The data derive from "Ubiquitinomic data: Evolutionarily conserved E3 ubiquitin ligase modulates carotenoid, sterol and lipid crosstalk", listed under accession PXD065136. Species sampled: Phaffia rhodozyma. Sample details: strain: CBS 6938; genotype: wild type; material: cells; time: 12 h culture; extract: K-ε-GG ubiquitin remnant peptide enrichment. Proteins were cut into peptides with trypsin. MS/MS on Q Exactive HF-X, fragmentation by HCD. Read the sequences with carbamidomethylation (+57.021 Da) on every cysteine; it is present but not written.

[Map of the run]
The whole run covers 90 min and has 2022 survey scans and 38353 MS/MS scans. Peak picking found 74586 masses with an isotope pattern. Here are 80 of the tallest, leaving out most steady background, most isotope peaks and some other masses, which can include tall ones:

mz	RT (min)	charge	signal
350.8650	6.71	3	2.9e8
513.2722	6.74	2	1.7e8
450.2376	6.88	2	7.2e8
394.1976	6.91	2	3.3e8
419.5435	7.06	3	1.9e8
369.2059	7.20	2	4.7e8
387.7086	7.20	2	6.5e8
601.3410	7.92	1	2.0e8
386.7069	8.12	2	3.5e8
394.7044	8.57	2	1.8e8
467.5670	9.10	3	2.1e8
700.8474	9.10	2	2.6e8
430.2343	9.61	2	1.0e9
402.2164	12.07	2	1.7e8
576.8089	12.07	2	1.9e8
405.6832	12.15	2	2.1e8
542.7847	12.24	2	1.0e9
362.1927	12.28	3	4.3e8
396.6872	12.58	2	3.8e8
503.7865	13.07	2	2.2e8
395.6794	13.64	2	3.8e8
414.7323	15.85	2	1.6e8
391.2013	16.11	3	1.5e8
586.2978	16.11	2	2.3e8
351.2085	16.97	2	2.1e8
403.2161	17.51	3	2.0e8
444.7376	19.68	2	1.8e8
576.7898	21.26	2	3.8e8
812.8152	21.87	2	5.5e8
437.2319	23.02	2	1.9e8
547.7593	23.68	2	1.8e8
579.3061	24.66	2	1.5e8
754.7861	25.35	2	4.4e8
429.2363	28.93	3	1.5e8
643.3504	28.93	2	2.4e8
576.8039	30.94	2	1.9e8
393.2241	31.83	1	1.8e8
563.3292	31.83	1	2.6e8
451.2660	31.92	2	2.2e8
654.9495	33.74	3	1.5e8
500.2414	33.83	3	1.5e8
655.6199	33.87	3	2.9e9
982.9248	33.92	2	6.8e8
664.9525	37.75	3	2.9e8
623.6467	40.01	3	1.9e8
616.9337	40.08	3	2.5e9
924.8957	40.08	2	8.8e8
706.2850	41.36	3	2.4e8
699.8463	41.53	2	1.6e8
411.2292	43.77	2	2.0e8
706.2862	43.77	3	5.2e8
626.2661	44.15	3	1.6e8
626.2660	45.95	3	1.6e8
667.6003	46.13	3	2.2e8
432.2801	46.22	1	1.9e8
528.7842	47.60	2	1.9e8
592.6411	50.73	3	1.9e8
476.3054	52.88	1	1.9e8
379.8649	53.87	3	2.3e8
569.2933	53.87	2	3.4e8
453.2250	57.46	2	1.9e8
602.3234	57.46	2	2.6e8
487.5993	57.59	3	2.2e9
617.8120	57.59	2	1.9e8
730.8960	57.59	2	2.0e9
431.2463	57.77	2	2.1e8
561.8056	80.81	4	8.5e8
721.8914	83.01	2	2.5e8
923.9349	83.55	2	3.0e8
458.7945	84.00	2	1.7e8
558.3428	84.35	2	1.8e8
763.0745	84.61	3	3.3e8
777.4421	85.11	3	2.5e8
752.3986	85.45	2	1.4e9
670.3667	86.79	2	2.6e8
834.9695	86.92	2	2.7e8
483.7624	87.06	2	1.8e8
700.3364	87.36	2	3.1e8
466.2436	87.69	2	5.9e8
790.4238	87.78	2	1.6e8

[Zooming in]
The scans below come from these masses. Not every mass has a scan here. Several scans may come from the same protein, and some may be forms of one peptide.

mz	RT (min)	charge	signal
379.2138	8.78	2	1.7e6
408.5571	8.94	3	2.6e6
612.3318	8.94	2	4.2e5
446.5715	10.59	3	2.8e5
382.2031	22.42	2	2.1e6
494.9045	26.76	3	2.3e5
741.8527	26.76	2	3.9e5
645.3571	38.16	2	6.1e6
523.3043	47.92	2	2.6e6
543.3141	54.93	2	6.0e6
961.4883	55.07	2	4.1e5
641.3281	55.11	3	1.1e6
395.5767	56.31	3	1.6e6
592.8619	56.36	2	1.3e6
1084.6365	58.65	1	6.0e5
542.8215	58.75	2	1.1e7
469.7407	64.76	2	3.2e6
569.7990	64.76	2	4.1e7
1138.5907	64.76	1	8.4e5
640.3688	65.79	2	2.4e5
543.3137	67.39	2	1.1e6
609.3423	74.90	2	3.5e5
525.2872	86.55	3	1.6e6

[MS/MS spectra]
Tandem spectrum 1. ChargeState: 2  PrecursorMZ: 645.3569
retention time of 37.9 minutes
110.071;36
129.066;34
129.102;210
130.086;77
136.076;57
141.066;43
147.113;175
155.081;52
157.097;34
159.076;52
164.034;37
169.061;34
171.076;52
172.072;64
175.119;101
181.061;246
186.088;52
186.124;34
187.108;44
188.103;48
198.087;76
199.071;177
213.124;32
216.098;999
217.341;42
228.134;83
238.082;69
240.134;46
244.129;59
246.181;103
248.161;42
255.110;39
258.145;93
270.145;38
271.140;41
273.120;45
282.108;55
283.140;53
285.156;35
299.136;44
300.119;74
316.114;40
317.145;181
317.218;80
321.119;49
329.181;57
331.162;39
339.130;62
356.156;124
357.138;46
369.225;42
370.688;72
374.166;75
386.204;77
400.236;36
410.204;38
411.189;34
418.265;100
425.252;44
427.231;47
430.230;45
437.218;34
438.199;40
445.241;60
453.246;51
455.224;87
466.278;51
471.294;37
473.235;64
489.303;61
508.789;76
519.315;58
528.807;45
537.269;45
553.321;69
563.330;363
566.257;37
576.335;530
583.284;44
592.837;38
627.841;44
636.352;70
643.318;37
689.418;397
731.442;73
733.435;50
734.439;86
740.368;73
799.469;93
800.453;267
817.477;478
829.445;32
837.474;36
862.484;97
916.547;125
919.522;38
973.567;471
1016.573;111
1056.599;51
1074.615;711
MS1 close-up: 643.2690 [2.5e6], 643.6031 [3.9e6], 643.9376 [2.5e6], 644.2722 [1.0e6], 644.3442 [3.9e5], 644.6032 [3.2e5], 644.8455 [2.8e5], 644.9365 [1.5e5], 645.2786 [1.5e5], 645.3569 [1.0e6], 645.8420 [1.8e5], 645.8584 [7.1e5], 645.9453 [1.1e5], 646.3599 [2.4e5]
Likeliest peptide: SQTGVQLGTTAVK, 0.99
Annotation:
- 129.102: y1-H2O
- 130.086: y1-NH3
- 141.066: internal TG-H2O
- 147.113: y1
- 157.097: internal GV
- 159.076: internal TG
- 188.103: a2
- 198.087: b2-H2O
- 199.071: b2-NH3
- 216.098: b2
- 228.134: internal VQ
- 240.134: internal TGV-H2O
- 246.181: y2
- 258.145: internal TGV
- 285.156: internal GVQ
- 299.136: b3-H2O
- 300.119: b3-NH3
- 317.145: b3
- 317.218: y3
- 331.162: internal GTTA
- 356.156: b4-H2O
- 357.138: b4-NH3
- 374.166: b4
- 386.204: internal QTGV
- 400.236: y8-H2O++
- 418.265: y4
- 445.241: a5
- 455.224: b5-H2O
- 473.235: b5
- 519.315: y5
- 528.807: y11-H2O++
- 576.335: y6
- 583.284: b6-H2O
- 592.837: y12-H2O++
- 636.352: parent-H2O++
- 689.418: y7
- 799.469: y8-H2O
- 800.453: y8-NH3
- 817.477: y8
- 916.547: y9
- 973.567: y10
- 1056.599: y11-H2O
- 1074.615: y11
Apparently also in the isolation window: GNTPGQGLPPPPR, charge 2, m/z 644.35; its peaks: b2 172.072, y1 175.119, b3 273.120, y3 369.225, y4 466.278, y5 563.330, y7 733.435

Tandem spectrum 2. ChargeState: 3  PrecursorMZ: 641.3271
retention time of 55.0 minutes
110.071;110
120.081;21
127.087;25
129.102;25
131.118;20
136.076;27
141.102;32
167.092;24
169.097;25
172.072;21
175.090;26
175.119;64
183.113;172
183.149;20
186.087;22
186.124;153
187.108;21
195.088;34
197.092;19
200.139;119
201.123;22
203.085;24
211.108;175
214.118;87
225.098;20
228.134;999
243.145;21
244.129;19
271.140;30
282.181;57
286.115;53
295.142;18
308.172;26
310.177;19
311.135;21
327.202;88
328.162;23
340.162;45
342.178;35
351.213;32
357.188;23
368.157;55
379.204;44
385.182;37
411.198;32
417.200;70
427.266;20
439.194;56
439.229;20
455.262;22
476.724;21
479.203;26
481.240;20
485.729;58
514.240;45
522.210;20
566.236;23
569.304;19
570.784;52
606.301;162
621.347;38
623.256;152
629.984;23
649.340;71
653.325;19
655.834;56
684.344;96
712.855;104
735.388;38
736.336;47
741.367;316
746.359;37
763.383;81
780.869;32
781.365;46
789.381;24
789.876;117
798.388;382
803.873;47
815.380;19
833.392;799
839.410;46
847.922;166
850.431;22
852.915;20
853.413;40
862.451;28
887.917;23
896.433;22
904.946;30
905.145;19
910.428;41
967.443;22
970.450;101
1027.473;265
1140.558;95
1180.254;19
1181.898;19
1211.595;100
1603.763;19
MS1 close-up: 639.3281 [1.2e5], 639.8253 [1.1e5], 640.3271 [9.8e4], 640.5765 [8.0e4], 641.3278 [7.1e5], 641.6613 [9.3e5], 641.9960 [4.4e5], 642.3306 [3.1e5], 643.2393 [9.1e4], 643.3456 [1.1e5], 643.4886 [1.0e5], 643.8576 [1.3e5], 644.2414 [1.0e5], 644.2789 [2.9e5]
Likeliest peptide: LNVNGGGVALGHPIGSSGCR, 0.99
Annotation:
- 110.071: imm(H)
- 167.092: internal GH-CO
- 172.072: internal NG
- 175.119: y1
- 186.124: internal NV-CO
- 195.088: internal GH
- 200.139: a2
- 211.108: b2-NH3
- 214.118: internal NV
- 228.134: b2
- 271.140: internal VNG
- 286.115: internal NGGG
- 308.172: internal LGH
- 310.177: b3-NH3
- 327.202: b3
- 328.162: internal NVN
- 385.182: internal NVNG
- 417.200: y8++
- 476.724: y9-H2O++
- 479.203: y4
- 481.240: b5-NH3
- 485.729: y9++
- 514.240: y10++
- 566.236: y5
- 570.784: y11++
- 606.301: y12++
- 623.256: y6
- 655.834: y13++
- 684.344: y14++
- 712.855: y15++
- 736.336: y7
- 741.367: y16++
- 789.381: y17-H2O++
- 789.876: y17-NH3++
- 798.388: y17++
- 815.380: y8-H2O
- 833.392: y8
- 839.410: y18-NH3++
- 847.922: y18++
- 896.433: y19-NH3++
- 904.946: y19++
- 970.450: y9
- 1027.473: y10
- 1140.558: y11
- 1211.595: y12

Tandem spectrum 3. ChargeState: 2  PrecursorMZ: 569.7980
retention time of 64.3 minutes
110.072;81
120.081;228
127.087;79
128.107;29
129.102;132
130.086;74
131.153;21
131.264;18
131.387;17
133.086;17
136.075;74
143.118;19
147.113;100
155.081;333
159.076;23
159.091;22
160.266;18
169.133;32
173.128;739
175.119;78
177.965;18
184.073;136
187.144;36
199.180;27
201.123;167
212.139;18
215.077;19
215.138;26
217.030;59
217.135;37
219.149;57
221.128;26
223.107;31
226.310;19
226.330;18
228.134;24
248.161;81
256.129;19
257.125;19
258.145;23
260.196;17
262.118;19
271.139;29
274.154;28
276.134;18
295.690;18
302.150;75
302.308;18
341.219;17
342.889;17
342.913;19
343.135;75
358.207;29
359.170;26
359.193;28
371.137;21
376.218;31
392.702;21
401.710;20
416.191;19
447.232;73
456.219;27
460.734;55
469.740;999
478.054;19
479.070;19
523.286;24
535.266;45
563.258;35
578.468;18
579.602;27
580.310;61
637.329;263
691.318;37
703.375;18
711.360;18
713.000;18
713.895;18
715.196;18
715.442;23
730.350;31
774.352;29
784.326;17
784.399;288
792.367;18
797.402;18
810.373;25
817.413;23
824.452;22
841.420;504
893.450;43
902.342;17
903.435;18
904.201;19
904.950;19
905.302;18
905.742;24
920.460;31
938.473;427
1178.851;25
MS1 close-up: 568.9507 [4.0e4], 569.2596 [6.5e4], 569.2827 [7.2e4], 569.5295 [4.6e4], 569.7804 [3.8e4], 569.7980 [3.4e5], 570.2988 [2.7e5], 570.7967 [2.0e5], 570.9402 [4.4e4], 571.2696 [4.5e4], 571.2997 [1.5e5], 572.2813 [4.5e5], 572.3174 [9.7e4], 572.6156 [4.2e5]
Likeliest peptide: TVPGFGGFQTK, 0.99
Annotation:
- 120.081: imm(F)
- 127.087: internal PG-CO
- 129.102: y1-H2O
- 130.086: y1-NH3
- 147.113: y1
- 155.081: internal PG
- 173.128: a2
- 201.123: b2
- 248.161: y2
- 262.118: internal GFG
- 276.134: internal FQ
- 302.150: internal PGF
- 358.207: y3-H2O
- 359.170: internal PGFG
- 359.193: y3-NH3
- 376.218: y3
- 392.702: y7++
- 416.191: internal PGFGG
- 460.734: y9-H2O++
- 469.740: y9++
- 523.286: y4
- 563.258: internal PGFGGF
- 580.310: y5
- 637.329: y6
- 784.399: y7
- 841.420: y8
- 920.460: y9-H2O
- 938.473: y9

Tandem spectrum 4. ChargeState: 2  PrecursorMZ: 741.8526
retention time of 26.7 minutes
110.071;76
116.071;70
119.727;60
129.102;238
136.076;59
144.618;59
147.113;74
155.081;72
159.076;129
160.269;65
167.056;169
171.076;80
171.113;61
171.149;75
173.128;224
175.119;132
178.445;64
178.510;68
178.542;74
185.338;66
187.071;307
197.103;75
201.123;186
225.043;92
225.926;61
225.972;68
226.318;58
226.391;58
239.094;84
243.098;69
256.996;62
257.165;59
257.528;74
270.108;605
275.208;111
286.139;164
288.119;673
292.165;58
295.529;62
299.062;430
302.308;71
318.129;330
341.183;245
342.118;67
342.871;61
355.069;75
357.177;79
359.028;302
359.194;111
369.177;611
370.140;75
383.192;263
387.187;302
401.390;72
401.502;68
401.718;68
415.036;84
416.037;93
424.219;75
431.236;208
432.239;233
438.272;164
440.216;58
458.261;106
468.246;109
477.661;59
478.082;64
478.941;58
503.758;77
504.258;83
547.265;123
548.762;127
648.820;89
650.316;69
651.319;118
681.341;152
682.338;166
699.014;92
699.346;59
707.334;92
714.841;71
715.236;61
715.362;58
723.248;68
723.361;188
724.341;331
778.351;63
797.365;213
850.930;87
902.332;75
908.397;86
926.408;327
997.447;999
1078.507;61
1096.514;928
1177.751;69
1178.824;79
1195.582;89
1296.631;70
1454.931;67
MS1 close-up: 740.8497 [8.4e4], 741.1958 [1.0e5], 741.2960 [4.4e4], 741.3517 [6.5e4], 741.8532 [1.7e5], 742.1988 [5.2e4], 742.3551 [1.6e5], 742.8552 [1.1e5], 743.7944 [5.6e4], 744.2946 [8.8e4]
Likeliest peptide: GETVVAEDEDYKK, 0.99
Annotation:
- 129.102: y1-H2O
- 136.076: imm(Y)
- 147.113: y1
- 159.076: a2
- 171.113: internal VA
- 173.128: internal TV-CO
- 187.071: b2
- 201.123: internal TV
- 270.108: b3-H2O
- 275.208: y2
- 288.119: b3
- 292.165: internal YK
- 359.194: a4
- 369.177: b4-H2O
- 387.187: b4
- 438.272: y3
- 468.246: b5-H2O
- 548.762: y9++
- 648.820: y11++
- 682.338: y5
- 797.365: y6
- 908.397: y7-H2O
- 926.408: y7
- 997.447: y8
- 1078.507: y9-H2O
- 1096.514: y9
- 1195.582: y10
- 1296.631: y11

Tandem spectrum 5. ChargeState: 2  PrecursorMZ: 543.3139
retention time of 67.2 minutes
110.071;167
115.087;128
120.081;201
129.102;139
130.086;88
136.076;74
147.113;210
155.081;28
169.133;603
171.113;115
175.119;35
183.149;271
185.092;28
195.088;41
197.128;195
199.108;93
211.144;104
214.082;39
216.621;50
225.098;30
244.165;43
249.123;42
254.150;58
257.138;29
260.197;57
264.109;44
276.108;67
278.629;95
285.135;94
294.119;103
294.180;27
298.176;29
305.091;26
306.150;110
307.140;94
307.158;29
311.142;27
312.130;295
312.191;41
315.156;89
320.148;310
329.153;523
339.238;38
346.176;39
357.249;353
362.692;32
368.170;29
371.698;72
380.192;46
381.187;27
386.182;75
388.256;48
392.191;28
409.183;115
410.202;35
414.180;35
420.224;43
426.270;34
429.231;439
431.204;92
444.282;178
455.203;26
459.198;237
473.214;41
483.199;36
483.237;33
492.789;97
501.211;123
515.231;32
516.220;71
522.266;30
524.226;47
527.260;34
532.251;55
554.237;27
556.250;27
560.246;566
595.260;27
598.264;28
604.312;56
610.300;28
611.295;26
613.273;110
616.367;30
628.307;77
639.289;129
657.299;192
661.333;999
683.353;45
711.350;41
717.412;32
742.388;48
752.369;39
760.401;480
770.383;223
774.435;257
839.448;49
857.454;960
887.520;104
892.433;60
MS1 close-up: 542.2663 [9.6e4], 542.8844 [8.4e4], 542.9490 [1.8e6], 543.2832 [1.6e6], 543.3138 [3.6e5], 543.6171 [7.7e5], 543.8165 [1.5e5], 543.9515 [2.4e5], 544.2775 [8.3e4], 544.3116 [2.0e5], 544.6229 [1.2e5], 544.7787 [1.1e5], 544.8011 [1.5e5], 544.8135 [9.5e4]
Likeliest peptide: TPIGTLN[Deamidated]GALK, 0.90
Annotation:
- 129.102: y1-H2O
- 130.086: y1-NH3
- 147.113: y1
- 171.113: a2
- 199.108: b2
- 260.197: y2
- 294.180: b3-H2O
- 312.191: b3
- 388.256: y4
- 492.789: y10++
- 616.367: y6
- 717.412: y7
- 774.435: y8
- 887.520: y9

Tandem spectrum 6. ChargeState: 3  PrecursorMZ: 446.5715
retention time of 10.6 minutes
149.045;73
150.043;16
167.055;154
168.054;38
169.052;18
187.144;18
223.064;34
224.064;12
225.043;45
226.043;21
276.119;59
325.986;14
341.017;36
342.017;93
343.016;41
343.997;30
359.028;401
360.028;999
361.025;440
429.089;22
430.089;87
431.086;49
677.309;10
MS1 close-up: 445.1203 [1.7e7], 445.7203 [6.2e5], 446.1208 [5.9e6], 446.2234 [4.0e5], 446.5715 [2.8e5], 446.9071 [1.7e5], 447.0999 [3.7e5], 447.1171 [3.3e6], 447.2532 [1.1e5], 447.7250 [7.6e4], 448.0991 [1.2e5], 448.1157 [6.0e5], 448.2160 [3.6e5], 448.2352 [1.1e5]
Likeliest peptide: no reliable match

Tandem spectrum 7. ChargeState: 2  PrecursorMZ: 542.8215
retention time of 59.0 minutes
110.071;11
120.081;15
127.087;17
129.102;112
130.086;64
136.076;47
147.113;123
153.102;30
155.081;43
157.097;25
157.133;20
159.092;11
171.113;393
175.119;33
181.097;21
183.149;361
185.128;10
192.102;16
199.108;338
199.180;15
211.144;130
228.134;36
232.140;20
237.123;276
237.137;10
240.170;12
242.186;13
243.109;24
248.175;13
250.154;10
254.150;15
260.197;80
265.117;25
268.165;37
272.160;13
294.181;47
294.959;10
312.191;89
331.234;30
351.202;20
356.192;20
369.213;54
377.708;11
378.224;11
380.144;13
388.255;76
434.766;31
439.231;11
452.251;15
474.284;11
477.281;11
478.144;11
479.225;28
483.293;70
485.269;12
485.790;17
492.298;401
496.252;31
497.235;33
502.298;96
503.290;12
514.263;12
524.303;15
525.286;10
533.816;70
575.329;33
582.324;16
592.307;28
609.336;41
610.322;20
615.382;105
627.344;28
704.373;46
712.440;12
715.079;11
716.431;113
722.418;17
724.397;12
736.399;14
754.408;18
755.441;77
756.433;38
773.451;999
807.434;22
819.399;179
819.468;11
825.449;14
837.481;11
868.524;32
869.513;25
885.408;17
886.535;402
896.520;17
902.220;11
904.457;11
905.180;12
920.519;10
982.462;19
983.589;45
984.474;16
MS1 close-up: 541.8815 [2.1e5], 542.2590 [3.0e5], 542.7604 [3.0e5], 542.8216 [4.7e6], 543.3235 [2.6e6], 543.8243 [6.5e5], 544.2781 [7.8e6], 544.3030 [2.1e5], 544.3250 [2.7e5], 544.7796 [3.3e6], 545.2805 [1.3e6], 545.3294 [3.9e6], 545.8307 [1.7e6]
Compared with scan 5, the neutral mass is about 0.98 Da lighter. The peaks in common include that scan's b2, b3, y1, y2 and y4. Shifted by that mass, divided by the ion's charge: that scan's y6 to 615.382, y7 to 716.431, y8 to 773.451, y9 to 886.535, y10++ to 492.298.
Likeliest peptide: TPIGTLNGALK, 0.99
Annotation:
- 129.102: y1-H2O
- 130.086: y1-NH3
- 147.113: y1
- 157.133: internal AL-CO
- 171.113: a2
- 181.097: b2-H2O
- 183.149: internal PI-CO
- 185.128: internal AL
- 199.108: b2
- 211.144: internal PI
- 228.134: internal LN
- 242.186: y2-H2O
- 243.109: internal NGA
- 254.150: internal IGT-H2O
- 260.197: y2
- 268.165: internal PIG
- 272.160: internal IGT
- 294.181: b3-H2O
- 312.191: b3
- 331.234: y3
- 351.202: b4-H2O
- 356.192: internal LNGA
- 369.213: b4
- 378.224: y8-H2O++
- 388.255: y4
- 434.766: y9-H2O++
- 452.251: b5-H2O
- 483.293: y10-H2O++
- 485.269: y5-NH3
- 492.298: y10++
- 502.298: y5
- 533.816: parent-H2O++
- 615.382: y6
- 716.431: y7
- 736.399: b8-H2O
- 754.408: b8
- 755.441: y8-H2O
- 773.451: y8
- 807.434: b9-H2O
- 825.449: b9
- 868.524: y9-H2O
- 869.513: y9-NH3
- 886.535: y9
- 920.519: b10-H2O
- 983.589: y10
Apparently also in the isolation window: TYDETWIR, charge 2, m/z 542.26; its peaks: y1 175.119, b2 265.117, b3 380.144, y3 474.284, y4 575.329, y5 704.373, y6 819.399, y7 982.462

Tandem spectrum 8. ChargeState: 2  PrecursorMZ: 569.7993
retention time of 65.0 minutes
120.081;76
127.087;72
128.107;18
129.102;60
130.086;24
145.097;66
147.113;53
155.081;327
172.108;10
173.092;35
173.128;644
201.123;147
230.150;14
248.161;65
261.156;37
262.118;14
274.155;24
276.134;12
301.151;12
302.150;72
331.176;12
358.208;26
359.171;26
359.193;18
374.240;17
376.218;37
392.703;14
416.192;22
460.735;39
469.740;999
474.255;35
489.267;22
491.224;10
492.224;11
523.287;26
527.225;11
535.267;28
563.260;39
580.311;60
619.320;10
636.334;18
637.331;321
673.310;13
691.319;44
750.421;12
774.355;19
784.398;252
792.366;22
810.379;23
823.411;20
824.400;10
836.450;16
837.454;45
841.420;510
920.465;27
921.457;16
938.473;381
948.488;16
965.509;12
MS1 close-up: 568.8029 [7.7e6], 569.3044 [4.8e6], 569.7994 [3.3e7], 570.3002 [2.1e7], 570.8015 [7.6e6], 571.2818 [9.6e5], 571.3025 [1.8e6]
The same precursor as scan 3. Recurring here: that scan's y4, y5, y6, y7, y7++, y8, y9 and y9++.
Likeliest peptide: TVPGFGGFQTK, 0.99
Annotation:
- 120.081: imm(F)
- 127.087: internal PG-CO
- 129.102: y1-H2O
- 130.086: y1-NH3
- 147.113: y1
- 155.081: internal PG
- 173.128: a2
- 201.123: b2
- 230.150: y2-H2O
- 248.161: y2
- 262.118: internal GFG
- 276.134: internal FQ
- 302.150: internal PGF
- 358.208: y3-H2O
- 359.171: internal PGFG
- 359.193: y3-NH3
- 376.218: y3
- 392.703: y7++
- 416.192: internal PGFGG
- 460.735: y9-H2O++
- 469.740: y9++
- 523.287: y4
- 563.260: internal PGFGGF
- 580.311: y5
- 619.320: y6-H2O
- 637.331: y6
- 784.398: y7
- 823.411: y8-H2O
- 824.400: y8-NH3
- 841.420: y8
- 920.465: y9-H2O
- 938.473: y9
Apparently also in the isolation window: TAQSIFDINK, charge 2, m/z 568.80; its peaks: b2 173.092, y2 261.156, b3 301.151, y3 374.240, y4 489.267, y5 636.334, y7 836.450

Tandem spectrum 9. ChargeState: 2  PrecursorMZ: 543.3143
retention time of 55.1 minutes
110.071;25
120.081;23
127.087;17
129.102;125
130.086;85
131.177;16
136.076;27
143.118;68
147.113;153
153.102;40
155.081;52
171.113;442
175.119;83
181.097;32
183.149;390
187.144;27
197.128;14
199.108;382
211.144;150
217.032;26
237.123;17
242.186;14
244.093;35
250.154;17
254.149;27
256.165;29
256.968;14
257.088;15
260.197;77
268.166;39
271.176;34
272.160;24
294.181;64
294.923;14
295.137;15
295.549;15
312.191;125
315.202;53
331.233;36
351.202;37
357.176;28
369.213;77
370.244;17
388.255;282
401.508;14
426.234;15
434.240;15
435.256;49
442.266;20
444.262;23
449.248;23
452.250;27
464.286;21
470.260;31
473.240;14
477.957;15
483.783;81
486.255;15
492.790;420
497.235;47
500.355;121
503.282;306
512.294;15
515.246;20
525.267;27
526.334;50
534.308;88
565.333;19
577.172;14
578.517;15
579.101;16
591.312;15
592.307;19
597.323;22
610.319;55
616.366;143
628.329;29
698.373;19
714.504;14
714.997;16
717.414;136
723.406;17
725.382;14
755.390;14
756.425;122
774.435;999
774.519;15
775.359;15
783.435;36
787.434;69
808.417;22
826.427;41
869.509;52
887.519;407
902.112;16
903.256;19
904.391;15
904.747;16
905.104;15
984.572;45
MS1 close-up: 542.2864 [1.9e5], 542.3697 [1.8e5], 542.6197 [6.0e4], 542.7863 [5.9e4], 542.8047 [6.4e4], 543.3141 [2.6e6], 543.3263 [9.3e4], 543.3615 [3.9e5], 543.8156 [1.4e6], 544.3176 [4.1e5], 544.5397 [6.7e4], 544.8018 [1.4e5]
The same precursor as scan 5, but 12 min earlier. Recurring here: scan 5's y1, y2, y4, y6, y7, y8, y9 and y10++.
Likeliest peptide: TPIGTLN[Deamidated]GALK, 0.99
Annotation:
- 129.102: y1-H2O
- 130.086: y1-NH3
- 147.113: y1
- 171.113: a2
- 181.097: b2-H2O
- 183.149: internal PI-CO
- 199.108: b2
- 211.144: internal PI
- 242.186: y2-H2O
- 244.093: internal N[Deamidated]GA
- 254.149: internal IGT-H2O
- 260.197: y2
- 268.166: internal PIG
- 272.160: internal IGT
- 294.181: b3-H2O
- 312.191: b3
- 331.233: y3
- 351.202: b4-H2O
- 357.176: internal LN[Deamidated]GA
- 369.213: b4
- 370.244: y4-H2O
- 388.255: y4
- 435.256: y9-H2O++
- 442.266: a5
- 444.262: y9++
- 452.250: b5-H2O
- 470.260: b5
- 483.783: y10-H2O++
- 486.255: y5-NH3
- 492.790: y10++
- 503.282: y5
- 534.308: parent-H2O++
- 565.333: b6-H2O
- 597.323: internal PIGTLN[Deamidated]
- 616.366: y6
- 698.373: b7
- 717.414: y7
- 755.390: b8
- 756.425: y8-H2O
- 774.435: y8
- 808.417: b9-H2O
- 826.427: b9
- 869.509: y9-H2O
- 887.519: y9
- 984.572: y10

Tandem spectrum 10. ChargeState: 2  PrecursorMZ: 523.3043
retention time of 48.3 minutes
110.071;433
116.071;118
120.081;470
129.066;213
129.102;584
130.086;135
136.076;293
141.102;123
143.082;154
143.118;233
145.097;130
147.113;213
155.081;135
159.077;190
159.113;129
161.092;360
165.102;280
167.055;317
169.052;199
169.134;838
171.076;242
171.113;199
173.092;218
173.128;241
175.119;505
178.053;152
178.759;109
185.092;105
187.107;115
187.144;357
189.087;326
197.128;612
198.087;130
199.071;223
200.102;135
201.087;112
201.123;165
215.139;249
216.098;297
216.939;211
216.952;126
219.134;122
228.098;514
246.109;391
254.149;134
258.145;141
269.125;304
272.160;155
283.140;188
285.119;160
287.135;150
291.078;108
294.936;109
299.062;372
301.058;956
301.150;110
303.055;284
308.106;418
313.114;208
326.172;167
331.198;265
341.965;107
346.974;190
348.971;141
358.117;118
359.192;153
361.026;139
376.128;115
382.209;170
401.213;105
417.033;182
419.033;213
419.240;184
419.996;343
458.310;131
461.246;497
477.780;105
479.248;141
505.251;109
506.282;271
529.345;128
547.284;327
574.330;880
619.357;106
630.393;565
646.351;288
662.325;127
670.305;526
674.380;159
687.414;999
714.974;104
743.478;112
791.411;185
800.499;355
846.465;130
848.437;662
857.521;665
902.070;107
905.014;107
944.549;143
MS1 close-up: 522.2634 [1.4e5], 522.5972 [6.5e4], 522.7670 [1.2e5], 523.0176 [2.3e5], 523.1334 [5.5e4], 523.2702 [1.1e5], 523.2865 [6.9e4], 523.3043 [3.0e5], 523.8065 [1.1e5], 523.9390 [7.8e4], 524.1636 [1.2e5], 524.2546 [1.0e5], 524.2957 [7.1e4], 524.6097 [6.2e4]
Likeliest peptide: TSGLLINTAR, 0.99
Annotation:
- 161.092: a2
- 171.076: b2-H2O
- 175.119: y1
- 189.087: b2
- 228.098: b3-H2O
- 246.109: b3
- 258.145: internal SGL
- 269.125: internal NTA-H2O
- 287.135: internal NTA
- 331.198: a4
- 359.192: b4
- 461.246: y4
- 574.330: y5
- 687.414: y6
- 800.499: y7
- 857.521: y8
- 944.549: y9

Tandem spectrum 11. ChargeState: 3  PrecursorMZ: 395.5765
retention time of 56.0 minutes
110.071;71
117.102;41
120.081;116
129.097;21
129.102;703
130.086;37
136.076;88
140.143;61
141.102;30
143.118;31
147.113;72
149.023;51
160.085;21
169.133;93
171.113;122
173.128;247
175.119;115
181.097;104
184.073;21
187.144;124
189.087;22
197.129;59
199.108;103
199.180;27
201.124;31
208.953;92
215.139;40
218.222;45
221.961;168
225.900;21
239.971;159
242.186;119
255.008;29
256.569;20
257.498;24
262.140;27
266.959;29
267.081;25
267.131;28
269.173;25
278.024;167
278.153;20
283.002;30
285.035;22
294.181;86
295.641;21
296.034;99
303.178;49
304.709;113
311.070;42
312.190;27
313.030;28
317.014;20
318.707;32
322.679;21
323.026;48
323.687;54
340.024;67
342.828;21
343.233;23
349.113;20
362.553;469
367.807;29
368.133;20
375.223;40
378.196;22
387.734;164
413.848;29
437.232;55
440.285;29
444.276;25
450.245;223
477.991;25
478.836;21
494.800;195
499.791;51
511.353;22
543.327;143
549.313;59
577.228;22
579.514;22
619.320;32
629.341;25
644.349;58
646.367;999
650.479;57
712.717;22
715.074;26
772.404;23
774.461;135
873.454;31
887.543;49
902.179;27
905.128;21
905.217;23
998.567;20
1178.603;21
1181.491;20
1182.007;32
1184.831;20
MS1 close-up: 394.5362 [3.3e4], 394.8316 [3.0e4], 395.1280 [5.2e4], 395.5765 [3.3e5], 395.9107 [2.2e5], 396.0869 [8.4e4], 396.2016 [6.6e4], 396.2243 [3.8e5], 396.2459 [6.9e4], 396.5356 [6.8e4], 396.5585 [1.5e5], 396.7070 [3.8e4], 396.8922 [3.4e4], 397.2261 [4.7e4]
Likeliest peptide: VPTLKPVFQR, 0.99
Annotation:
- 120.081: imm(F)
- 169.133: a2
- 175.119: y1
- 197.129: b2
- 294.181: internal PTL-H2O
- 303.178: y2
- 312.190: internal PTL
- 318.707: b6++
- 323.687: y5++
- 343.233: internal TLK
- 362.553: y9+++
- 387.734: y6++
- 440.285: internal PTLK
- 444.276: y7++
- 450.245: y3
- 494.800: y8++
- 543.327: y9++
- 549.313: y4
- 629.341: y5-NH3
- 646.367: y5
- 774.461: y6
- 887.543: y7

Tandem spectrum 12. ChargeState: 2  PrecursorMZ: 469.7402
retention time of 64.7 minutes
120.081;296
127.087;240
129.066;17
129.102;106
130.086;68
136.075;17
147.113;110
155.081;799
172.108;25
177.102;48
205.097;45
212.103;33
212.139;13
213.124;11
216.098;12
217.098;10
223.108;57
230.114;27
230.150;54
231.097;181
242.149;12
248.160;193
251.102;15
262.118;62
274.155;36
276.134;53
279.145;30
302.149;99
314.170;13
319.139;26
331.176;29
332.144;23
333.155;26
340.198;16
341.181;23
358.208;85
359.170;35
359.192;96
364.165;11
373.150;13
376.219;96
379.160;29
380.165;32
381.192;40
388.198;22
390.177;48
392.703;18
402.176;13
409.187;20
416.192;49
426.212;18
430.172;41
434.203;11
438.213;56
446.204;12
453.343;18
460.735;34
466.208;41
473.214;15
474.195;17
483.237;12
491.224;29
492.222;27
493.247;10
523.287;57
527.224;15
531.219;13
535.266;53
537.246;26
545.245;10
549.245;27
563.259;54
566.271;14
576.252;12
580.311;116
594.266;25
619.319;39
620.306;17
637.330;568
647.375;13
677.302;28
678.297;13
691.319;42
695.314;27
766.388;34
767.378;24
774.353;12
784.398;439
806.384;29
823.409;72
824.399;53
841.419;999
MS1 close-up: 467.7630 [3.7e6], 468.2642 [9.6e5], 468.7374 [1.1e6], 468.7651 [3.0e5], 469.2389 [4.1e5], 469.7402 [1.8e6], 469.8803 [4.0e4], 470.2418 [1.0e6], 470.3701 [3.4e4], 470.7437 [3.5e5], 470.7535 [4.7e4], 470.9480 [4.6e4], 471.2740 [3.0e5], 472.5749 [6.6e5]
Relative to scan 3, this peptide measures about 200.12 Da lighter. The two peak together, so the shorter may have broken off the longer in the ion source. Shared peaks include scan 3's y2, y3, y4, y5, y6, y7, y7++ and y8.
Likeliest peptide: PGFGGFQTK, 0.99
Annotation:
- 120.081: imm(F)
- 127.087: a2
- 129.102: y1-H2O
- 130.086: y1-NH3
- 147.113: y1
- 155.081: b2
- 177.102: internal GF-CO
- 205.097: internal GF
- 212.103: internal QT-H2O
- 230.114: internal QT
- 230.150: y2-H2O
- 248.160: y2
- 262.118: internal GFG
- 274.155: a3
- 276.134: internal FQ
- 302.149: b3
- 319.139: internal GFGG
- 331.176: a4
- 333.155: internal GFQ
- 358.208: y3-H2O
- 359.170: b4
- 359.192: y3-NH3
- 376.219: y3
- 388.198: a5
- 390.177: internal GGFQ
- 392.703: y7++
- 409.187: internal FGGF
- 416.192: b5
- 434.203: internal GFQT
- 460.735: parent-H2O++
- 523.287: y4
- 535.266: a6
- 545.245: b6-H2O
- 563.259: b6
- 580.311: y5
- 619.319: y6-H2O
- 620.306: y6-NH3
- 637.330: y6
- 691.319: b7
- 766.388: y7-H2O
- 767.378: y7-NH3
- 774.353: b8-H2O
- 784.398: y7
- 823.409: y8-H2O
- 824.399: y8-NH3
- 841.419: y8

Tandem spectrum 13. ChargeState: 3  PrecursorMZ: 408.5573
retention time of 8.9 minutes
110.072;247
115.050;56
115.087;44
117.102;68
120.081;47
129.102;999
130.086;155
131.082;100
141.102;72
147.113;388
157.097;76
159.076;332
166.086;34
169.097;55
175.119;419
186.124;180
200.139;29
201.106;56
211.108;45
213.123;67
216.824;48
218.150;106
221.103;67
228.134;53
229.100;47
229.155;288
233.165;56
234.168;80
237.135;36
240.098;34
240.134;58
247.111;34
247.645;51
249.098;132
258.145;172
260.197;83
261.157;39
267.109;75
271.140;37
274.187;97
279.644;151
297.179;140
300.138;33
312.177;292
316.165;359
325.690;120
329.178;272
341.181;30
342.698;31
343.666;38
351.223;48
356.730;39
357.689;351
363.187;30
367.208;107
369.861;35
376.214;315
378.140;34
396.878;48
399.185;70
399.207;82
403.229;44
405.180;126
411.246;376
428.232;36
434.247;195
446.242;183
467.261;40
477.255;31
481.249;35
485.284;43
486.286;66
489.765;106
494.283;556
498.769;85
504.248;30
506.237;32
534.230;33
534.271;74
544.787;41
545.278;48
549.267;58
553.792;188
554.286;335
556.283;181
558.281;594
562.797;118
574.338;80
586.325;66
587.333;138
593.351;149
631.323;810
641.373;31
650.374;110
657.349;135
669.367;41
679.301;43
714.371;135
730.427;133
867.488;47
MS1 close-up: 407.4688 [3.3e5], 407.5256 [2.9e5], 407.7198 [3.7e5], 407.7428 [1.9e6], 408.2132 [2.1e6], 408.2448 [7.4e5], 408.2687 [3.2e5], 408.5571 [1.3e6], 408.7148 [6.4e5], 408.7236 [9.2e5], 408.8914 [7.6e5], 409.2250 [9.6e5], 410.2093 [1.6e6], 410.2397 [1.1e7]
Likeliest peptide: VQEHGVKPMAK, 0.99
Annotation:
- 110.072: imm(H)
- 129.102: y1-H2O
- 130.086: y1-NH3
- 147.113: y1
- 200.139: a2
- 211.108: b2-NH3
- 218.150: y2
- 228.134: b2
- 300.138: internal PMA
- 329.178: a3
- 428.232: y4-H2O
- 434.247: y8++
- 446.242: y4
- 489.765: y9-H2O++
- 498.769: y9++
- 534.230: b5-NH3
- 553.792: y10-H2O++
- 554.286: y10-NH3++
- 562.797: y10++
- 574.338: y5
- 730.427: y7
- 867.488: y8
Apparently also in the isolation window: TGVM[Oxidation]VHR, charge 2, m/z 408.21; its peaks: b2 159.076, y1 175.119, b3 258.145, y2 312.177, b4 405.180, y3 411.246, b5 504.248, y4 558.281, y5 657.349, y6 714.371

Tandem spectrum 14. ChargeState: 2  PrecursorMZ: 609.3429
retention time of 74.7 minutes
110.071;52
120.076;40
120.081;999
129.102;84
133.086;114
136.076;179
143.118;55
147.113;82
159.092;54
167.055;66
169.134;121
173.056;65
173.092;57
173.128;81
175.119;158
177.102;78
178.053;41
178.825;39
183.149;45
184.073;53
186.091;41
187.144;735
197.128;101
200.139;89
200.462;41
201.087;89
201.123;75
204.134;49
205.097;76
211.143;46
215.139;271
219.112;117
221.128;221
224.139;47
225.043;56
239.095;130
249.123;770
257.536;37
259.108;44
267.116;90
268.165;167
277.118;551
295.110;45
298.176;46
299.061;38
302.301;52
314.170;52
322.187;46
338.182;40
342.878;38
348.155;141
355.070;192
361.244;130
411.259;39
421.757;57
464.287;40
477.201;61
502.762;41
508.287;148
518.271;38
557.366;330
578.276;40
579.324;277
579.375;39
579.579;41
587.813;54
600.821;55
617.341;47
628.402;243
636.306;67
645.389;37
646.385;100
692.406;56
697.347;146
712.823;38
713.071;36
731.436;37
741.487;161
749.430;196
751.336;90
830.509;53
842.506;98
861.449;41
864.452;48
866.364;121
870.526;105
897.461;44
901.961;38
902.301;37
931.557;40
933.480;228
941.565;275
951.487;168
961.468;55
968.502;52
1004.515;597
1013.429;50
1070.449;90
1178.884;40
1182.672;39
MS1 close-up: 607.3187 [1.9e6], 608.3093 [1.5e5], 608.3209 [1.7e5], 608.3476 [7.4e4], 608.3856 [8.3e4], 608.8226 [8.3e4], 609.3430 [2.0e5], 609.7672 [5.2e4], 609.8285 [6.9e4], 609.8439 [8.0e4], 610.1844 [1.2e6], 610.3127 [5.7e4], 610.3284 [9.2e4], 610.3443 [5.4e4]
Likeliest peptide: FEAEIAPVTLK, 0.99
Annotation:
- 120.081: imm(F)
- 129.102: y1-H2O
- 147.113: y1
- 249.123: a2
- 259.108: b2-H2O
- 268.165: internal APV
- 277.118: b2
- 298.176: internal PVT
- 314.170: internal AEI
- 348.155: b3
- 361.244: y3
- 411.259: internal PVTL
- 477.201: b4
- 557.366: y5
- 628.402: y6
- 741.487: y7
- 870.526: y8
- 941.565: y9
Apparently also in the isolation window: FGFDDNAEFR, charge 2, m/z 609.26; its peaks: y1 175.119, b2 205.097, y2 322.187, y5 636.306, y6 751.336, y7 866.364, y8 1013.429, y9 1070.449

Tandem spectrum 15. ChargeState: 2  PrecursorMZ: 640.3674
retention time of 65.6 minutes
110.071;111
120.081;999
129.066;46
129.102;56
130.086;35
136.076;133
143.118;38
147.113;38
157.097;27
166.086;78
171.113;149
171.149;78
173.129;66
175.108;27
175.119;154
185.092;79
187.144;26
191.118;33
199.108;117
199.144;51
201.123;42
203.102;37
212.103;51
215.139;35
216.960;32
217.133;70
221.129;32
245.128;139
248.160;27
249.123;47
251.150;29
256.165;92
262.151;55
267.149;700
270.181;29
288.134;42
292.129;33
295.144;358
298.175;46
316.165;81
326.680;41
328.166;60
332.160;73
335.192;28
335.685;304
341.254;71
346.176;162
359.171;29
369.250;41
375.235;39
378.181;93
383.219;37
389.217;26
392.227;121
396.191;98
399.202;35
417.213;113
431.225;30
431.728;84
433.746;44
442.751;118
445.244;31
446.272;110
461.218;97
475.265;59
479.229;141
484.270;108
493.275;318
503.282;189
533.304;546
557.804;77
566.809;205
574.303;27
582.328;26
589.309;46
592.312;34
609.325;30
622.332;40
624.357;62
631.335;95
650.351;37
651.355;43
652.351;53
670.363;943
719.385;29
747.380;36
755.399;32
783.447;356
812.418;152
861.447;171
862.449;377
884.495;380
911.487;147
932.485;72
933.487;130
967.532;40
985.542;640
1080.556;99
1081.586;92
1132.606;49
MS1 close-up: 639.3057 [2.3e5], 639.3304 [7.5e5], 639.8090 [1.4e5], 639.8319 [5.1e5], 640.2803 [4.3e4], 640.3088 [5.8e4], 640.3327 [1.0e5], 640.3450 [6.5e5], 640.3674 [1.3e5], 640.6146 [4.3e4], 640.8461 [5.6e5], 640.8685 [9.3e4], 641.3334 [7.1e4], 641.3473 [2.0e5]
Likeliest peptide: VVGIVGMGAIAHR, 0.90
Annotation:
- 110.071: imm(H)
- 171.149: a2
- 175.119: y1
- 199.144: b2
- 256.165: b3
- 341.254: a4
- 369.250: b4
- 383.219: y3
- 624.357: y6
- 755.399: y7
- 812.418: y8
- 911.487: y9
- 1081.586: y11
Apparently also in the isolation window: TPFAPNFPASTK, charge 2, m/z 639.33; its peaks: y1 147.113, b2 199.108, y2 248.160, y3 335.192, b3 346.176, b4 417.213, y5 503.282, y6 650.351, y8 861.447, y9 932.485

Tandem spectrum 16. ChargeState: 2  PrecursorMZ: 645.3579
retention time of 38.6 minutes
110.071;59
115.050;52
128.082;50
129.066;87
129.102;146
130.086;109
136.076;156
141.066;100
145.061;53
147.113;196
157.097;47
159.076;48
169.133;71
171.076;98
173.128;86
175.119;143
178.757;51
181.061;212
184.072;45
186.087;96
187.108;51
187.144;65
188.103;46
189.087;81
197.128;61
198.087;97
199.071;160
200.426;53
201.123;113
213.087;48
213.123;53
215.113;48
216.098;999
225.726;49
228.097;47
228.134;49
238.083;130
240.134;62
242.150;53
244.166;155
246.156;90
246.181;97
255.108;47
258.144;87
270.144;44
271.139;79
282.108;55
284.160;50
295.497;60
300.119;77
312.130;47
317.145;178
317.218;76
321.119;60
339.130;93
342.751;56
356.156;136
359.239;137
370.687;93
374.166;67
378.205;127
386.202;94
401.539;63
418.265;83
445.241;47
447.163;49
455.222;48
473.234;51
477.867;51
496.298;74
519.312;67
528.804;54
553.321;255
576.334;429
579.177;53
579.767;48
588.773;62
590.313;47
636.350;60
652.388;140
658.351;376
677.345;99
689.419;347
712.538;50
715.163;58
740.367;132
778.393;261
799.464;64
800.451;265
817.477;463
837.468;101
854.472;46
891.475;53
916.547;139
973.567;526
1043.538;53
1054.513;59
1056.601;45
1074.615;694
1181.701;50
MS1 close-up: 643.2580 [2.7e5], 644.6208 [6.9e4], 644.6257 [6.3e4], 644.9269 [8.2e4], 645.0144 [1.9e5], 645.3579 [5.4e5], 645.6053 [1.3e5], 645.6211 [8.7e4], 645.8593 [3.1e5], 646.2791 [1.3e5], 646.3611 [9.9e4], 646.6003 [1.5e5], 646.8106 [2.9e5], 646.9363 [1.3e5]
The same precursor as scan 1. Shared peaks include that scan's y4, y5, y6, y7, y8, y9, y10 and y11.
Likeliest peptide: SQTGVQLGTTAVK, 0.99
Annotation:
- 129.102: y1-H2O
- 130.086: y1-NH3
- 141.066: internal TG-H2O
- 147.113: y1
- 157.097: internal GV
- 159.076: internal TG
- 188.103: a2
- 198.087: b2-H2O
- 199.071: b2-NH3
- 216.098: b2
- 228.134: internal VQ
- 240.134: internal TGV-H2O
- 242.150: internal QL
- 246.181: y2
- 258.144: internal TGV
- 300.119: b3-NH3
- 317.145: b3
- 317.218: y3
- 356.156: b4-H2O
- 374.166: b4
- 386.202: internal QTGV
- 418.265: y4
- 445.241: a5
- 455.222: b5-H2O
- 473.234: b5
- 519.312: y5
- 528.804: y11-H2O++
- 576.334: y6
- 636.350: parent-H2O++
- 689.419: y7
- 799.464: y8-H2O
- 800.451: y8-NH3
- 817.477: y8
- 916.547: y9
- 973.567: y10
- 1056.601: y11-H2O
- 1074.615: y11

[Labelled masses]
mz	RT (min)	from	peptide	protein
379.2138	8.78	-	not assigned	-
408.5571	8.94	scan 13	VQEHGVKPMAK	acetyl-CoA C-acetyltransferase (A0A0F7SRU2)
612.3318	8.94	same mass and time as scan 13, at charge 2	VQEHGVKPMAK	acetyl-CoA C-acetyltransferase (A0A0F7SRU2)
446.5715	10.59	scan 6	not assigned	-
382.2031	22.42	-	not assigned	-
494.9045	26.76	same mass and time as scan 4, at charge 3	GETVVAEDEDYKK	acetyl-CoA C-acetyltransferase (A0A0F7SRU2)
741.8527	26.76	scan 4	GETVVAEDEDYKK	acetyl-CoA C-acetyltransferase (A0A0F7SRU2)
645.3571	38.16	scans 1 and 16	SQTGVQLGTTAVK	acetyl-CoA C-acetyltransferase (A0A0F7SRU2)
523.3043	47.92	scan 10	TSGLLINTAR	D-3-phosphoglycerate dehydrogenase, D-isomer-specific 2-hydroxy acid dehydrogenase superfamily (A0A0F7SWW4)
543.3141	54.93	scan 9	TPIGTLN[Deamidated]GALK	acetyl-CoA C-acetyltransferase (A0A0F7SRU2)
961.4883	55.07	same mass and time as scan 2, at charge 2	LNVNGGGVALGHPIGSSGCR	acetyl-CoA C-acetyltransferase (A0A0F7SRU2)
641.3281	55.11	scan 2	LNVNGGGVALGHPIGSSGCR	acetyl-CoA C-acetyltransferase (A0A0F7SRU2)
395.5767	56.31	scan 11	VPTLKPVFQR	acetyl-CoA C-acetyltransferase (A0A0F7SRU2)
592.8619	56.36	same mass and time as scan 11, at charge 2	VPTLKPVFQR	acetyl-CoA C-acetyltransferase (A0A0F7SRU2)
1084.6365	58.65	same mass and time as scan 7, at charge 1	TPIGTLNGALK	acetyl-CoA C-acetyltransferase (A0A0F7SRU2)
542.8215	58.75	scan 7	TPIGTLNGALK	acetyl-CoA C-acetyltransferase (A0A0F7SRU2)
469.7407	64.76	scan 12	PGFGGFQTK	acetyl-CoA C-acetyltransferase (A0A0F7SRU2)
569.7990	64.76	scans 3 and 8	TVPGFGGFQTK	acetyl-CoA C-acetyltransferase (A0A0F7SRU2)
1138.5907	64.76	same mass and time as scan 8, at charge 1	TVPGFGGFQTK	acetyl-CoA C-acetyltransferase (A0A0F7SRU2)
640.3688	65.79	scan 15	VVGIVGMGAIAHR	D-3-phosphoglycerate dehydrogenase, D-isomer-specific 2-hydroxy acid dehydrogenase superfamily (A0A0F7SWW4)
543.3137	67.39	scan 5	TPIGTLN[Deamidated]GALK	acetyl-CoA C-acetyltransferase (A0A0F7SRU2)
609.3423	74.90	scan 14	FEAEIAPVTLK	acetyl-CoA C-acetyltransferase (A0A0F7SRU2)
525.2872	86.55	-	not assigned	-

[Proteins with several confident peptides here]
- Scans 1, 2, 3, 4, 5, 7, 8, 9, 11, 12, 13, 14 and 16: 9 peptides of acetyl-CoA C-acetyltransferase (A0A0F7SRU2, Phaffia rhodozyma). These scans cover residues 49-72, 171-181, 236-246, 250-262, 268-277, 305-315 and 378-397 of its 431 residues.
- Scans 10 and 15: 2 peptides of D-3-phosphoglycerate dehydrogenase, D-isomer-specific 2-hydroxy acid dehydrogenase superfamily (A0A0F7SWW4, Phaffia rhodozyma). These scans cover residues 160-172 and 250-259 of its 343 residues.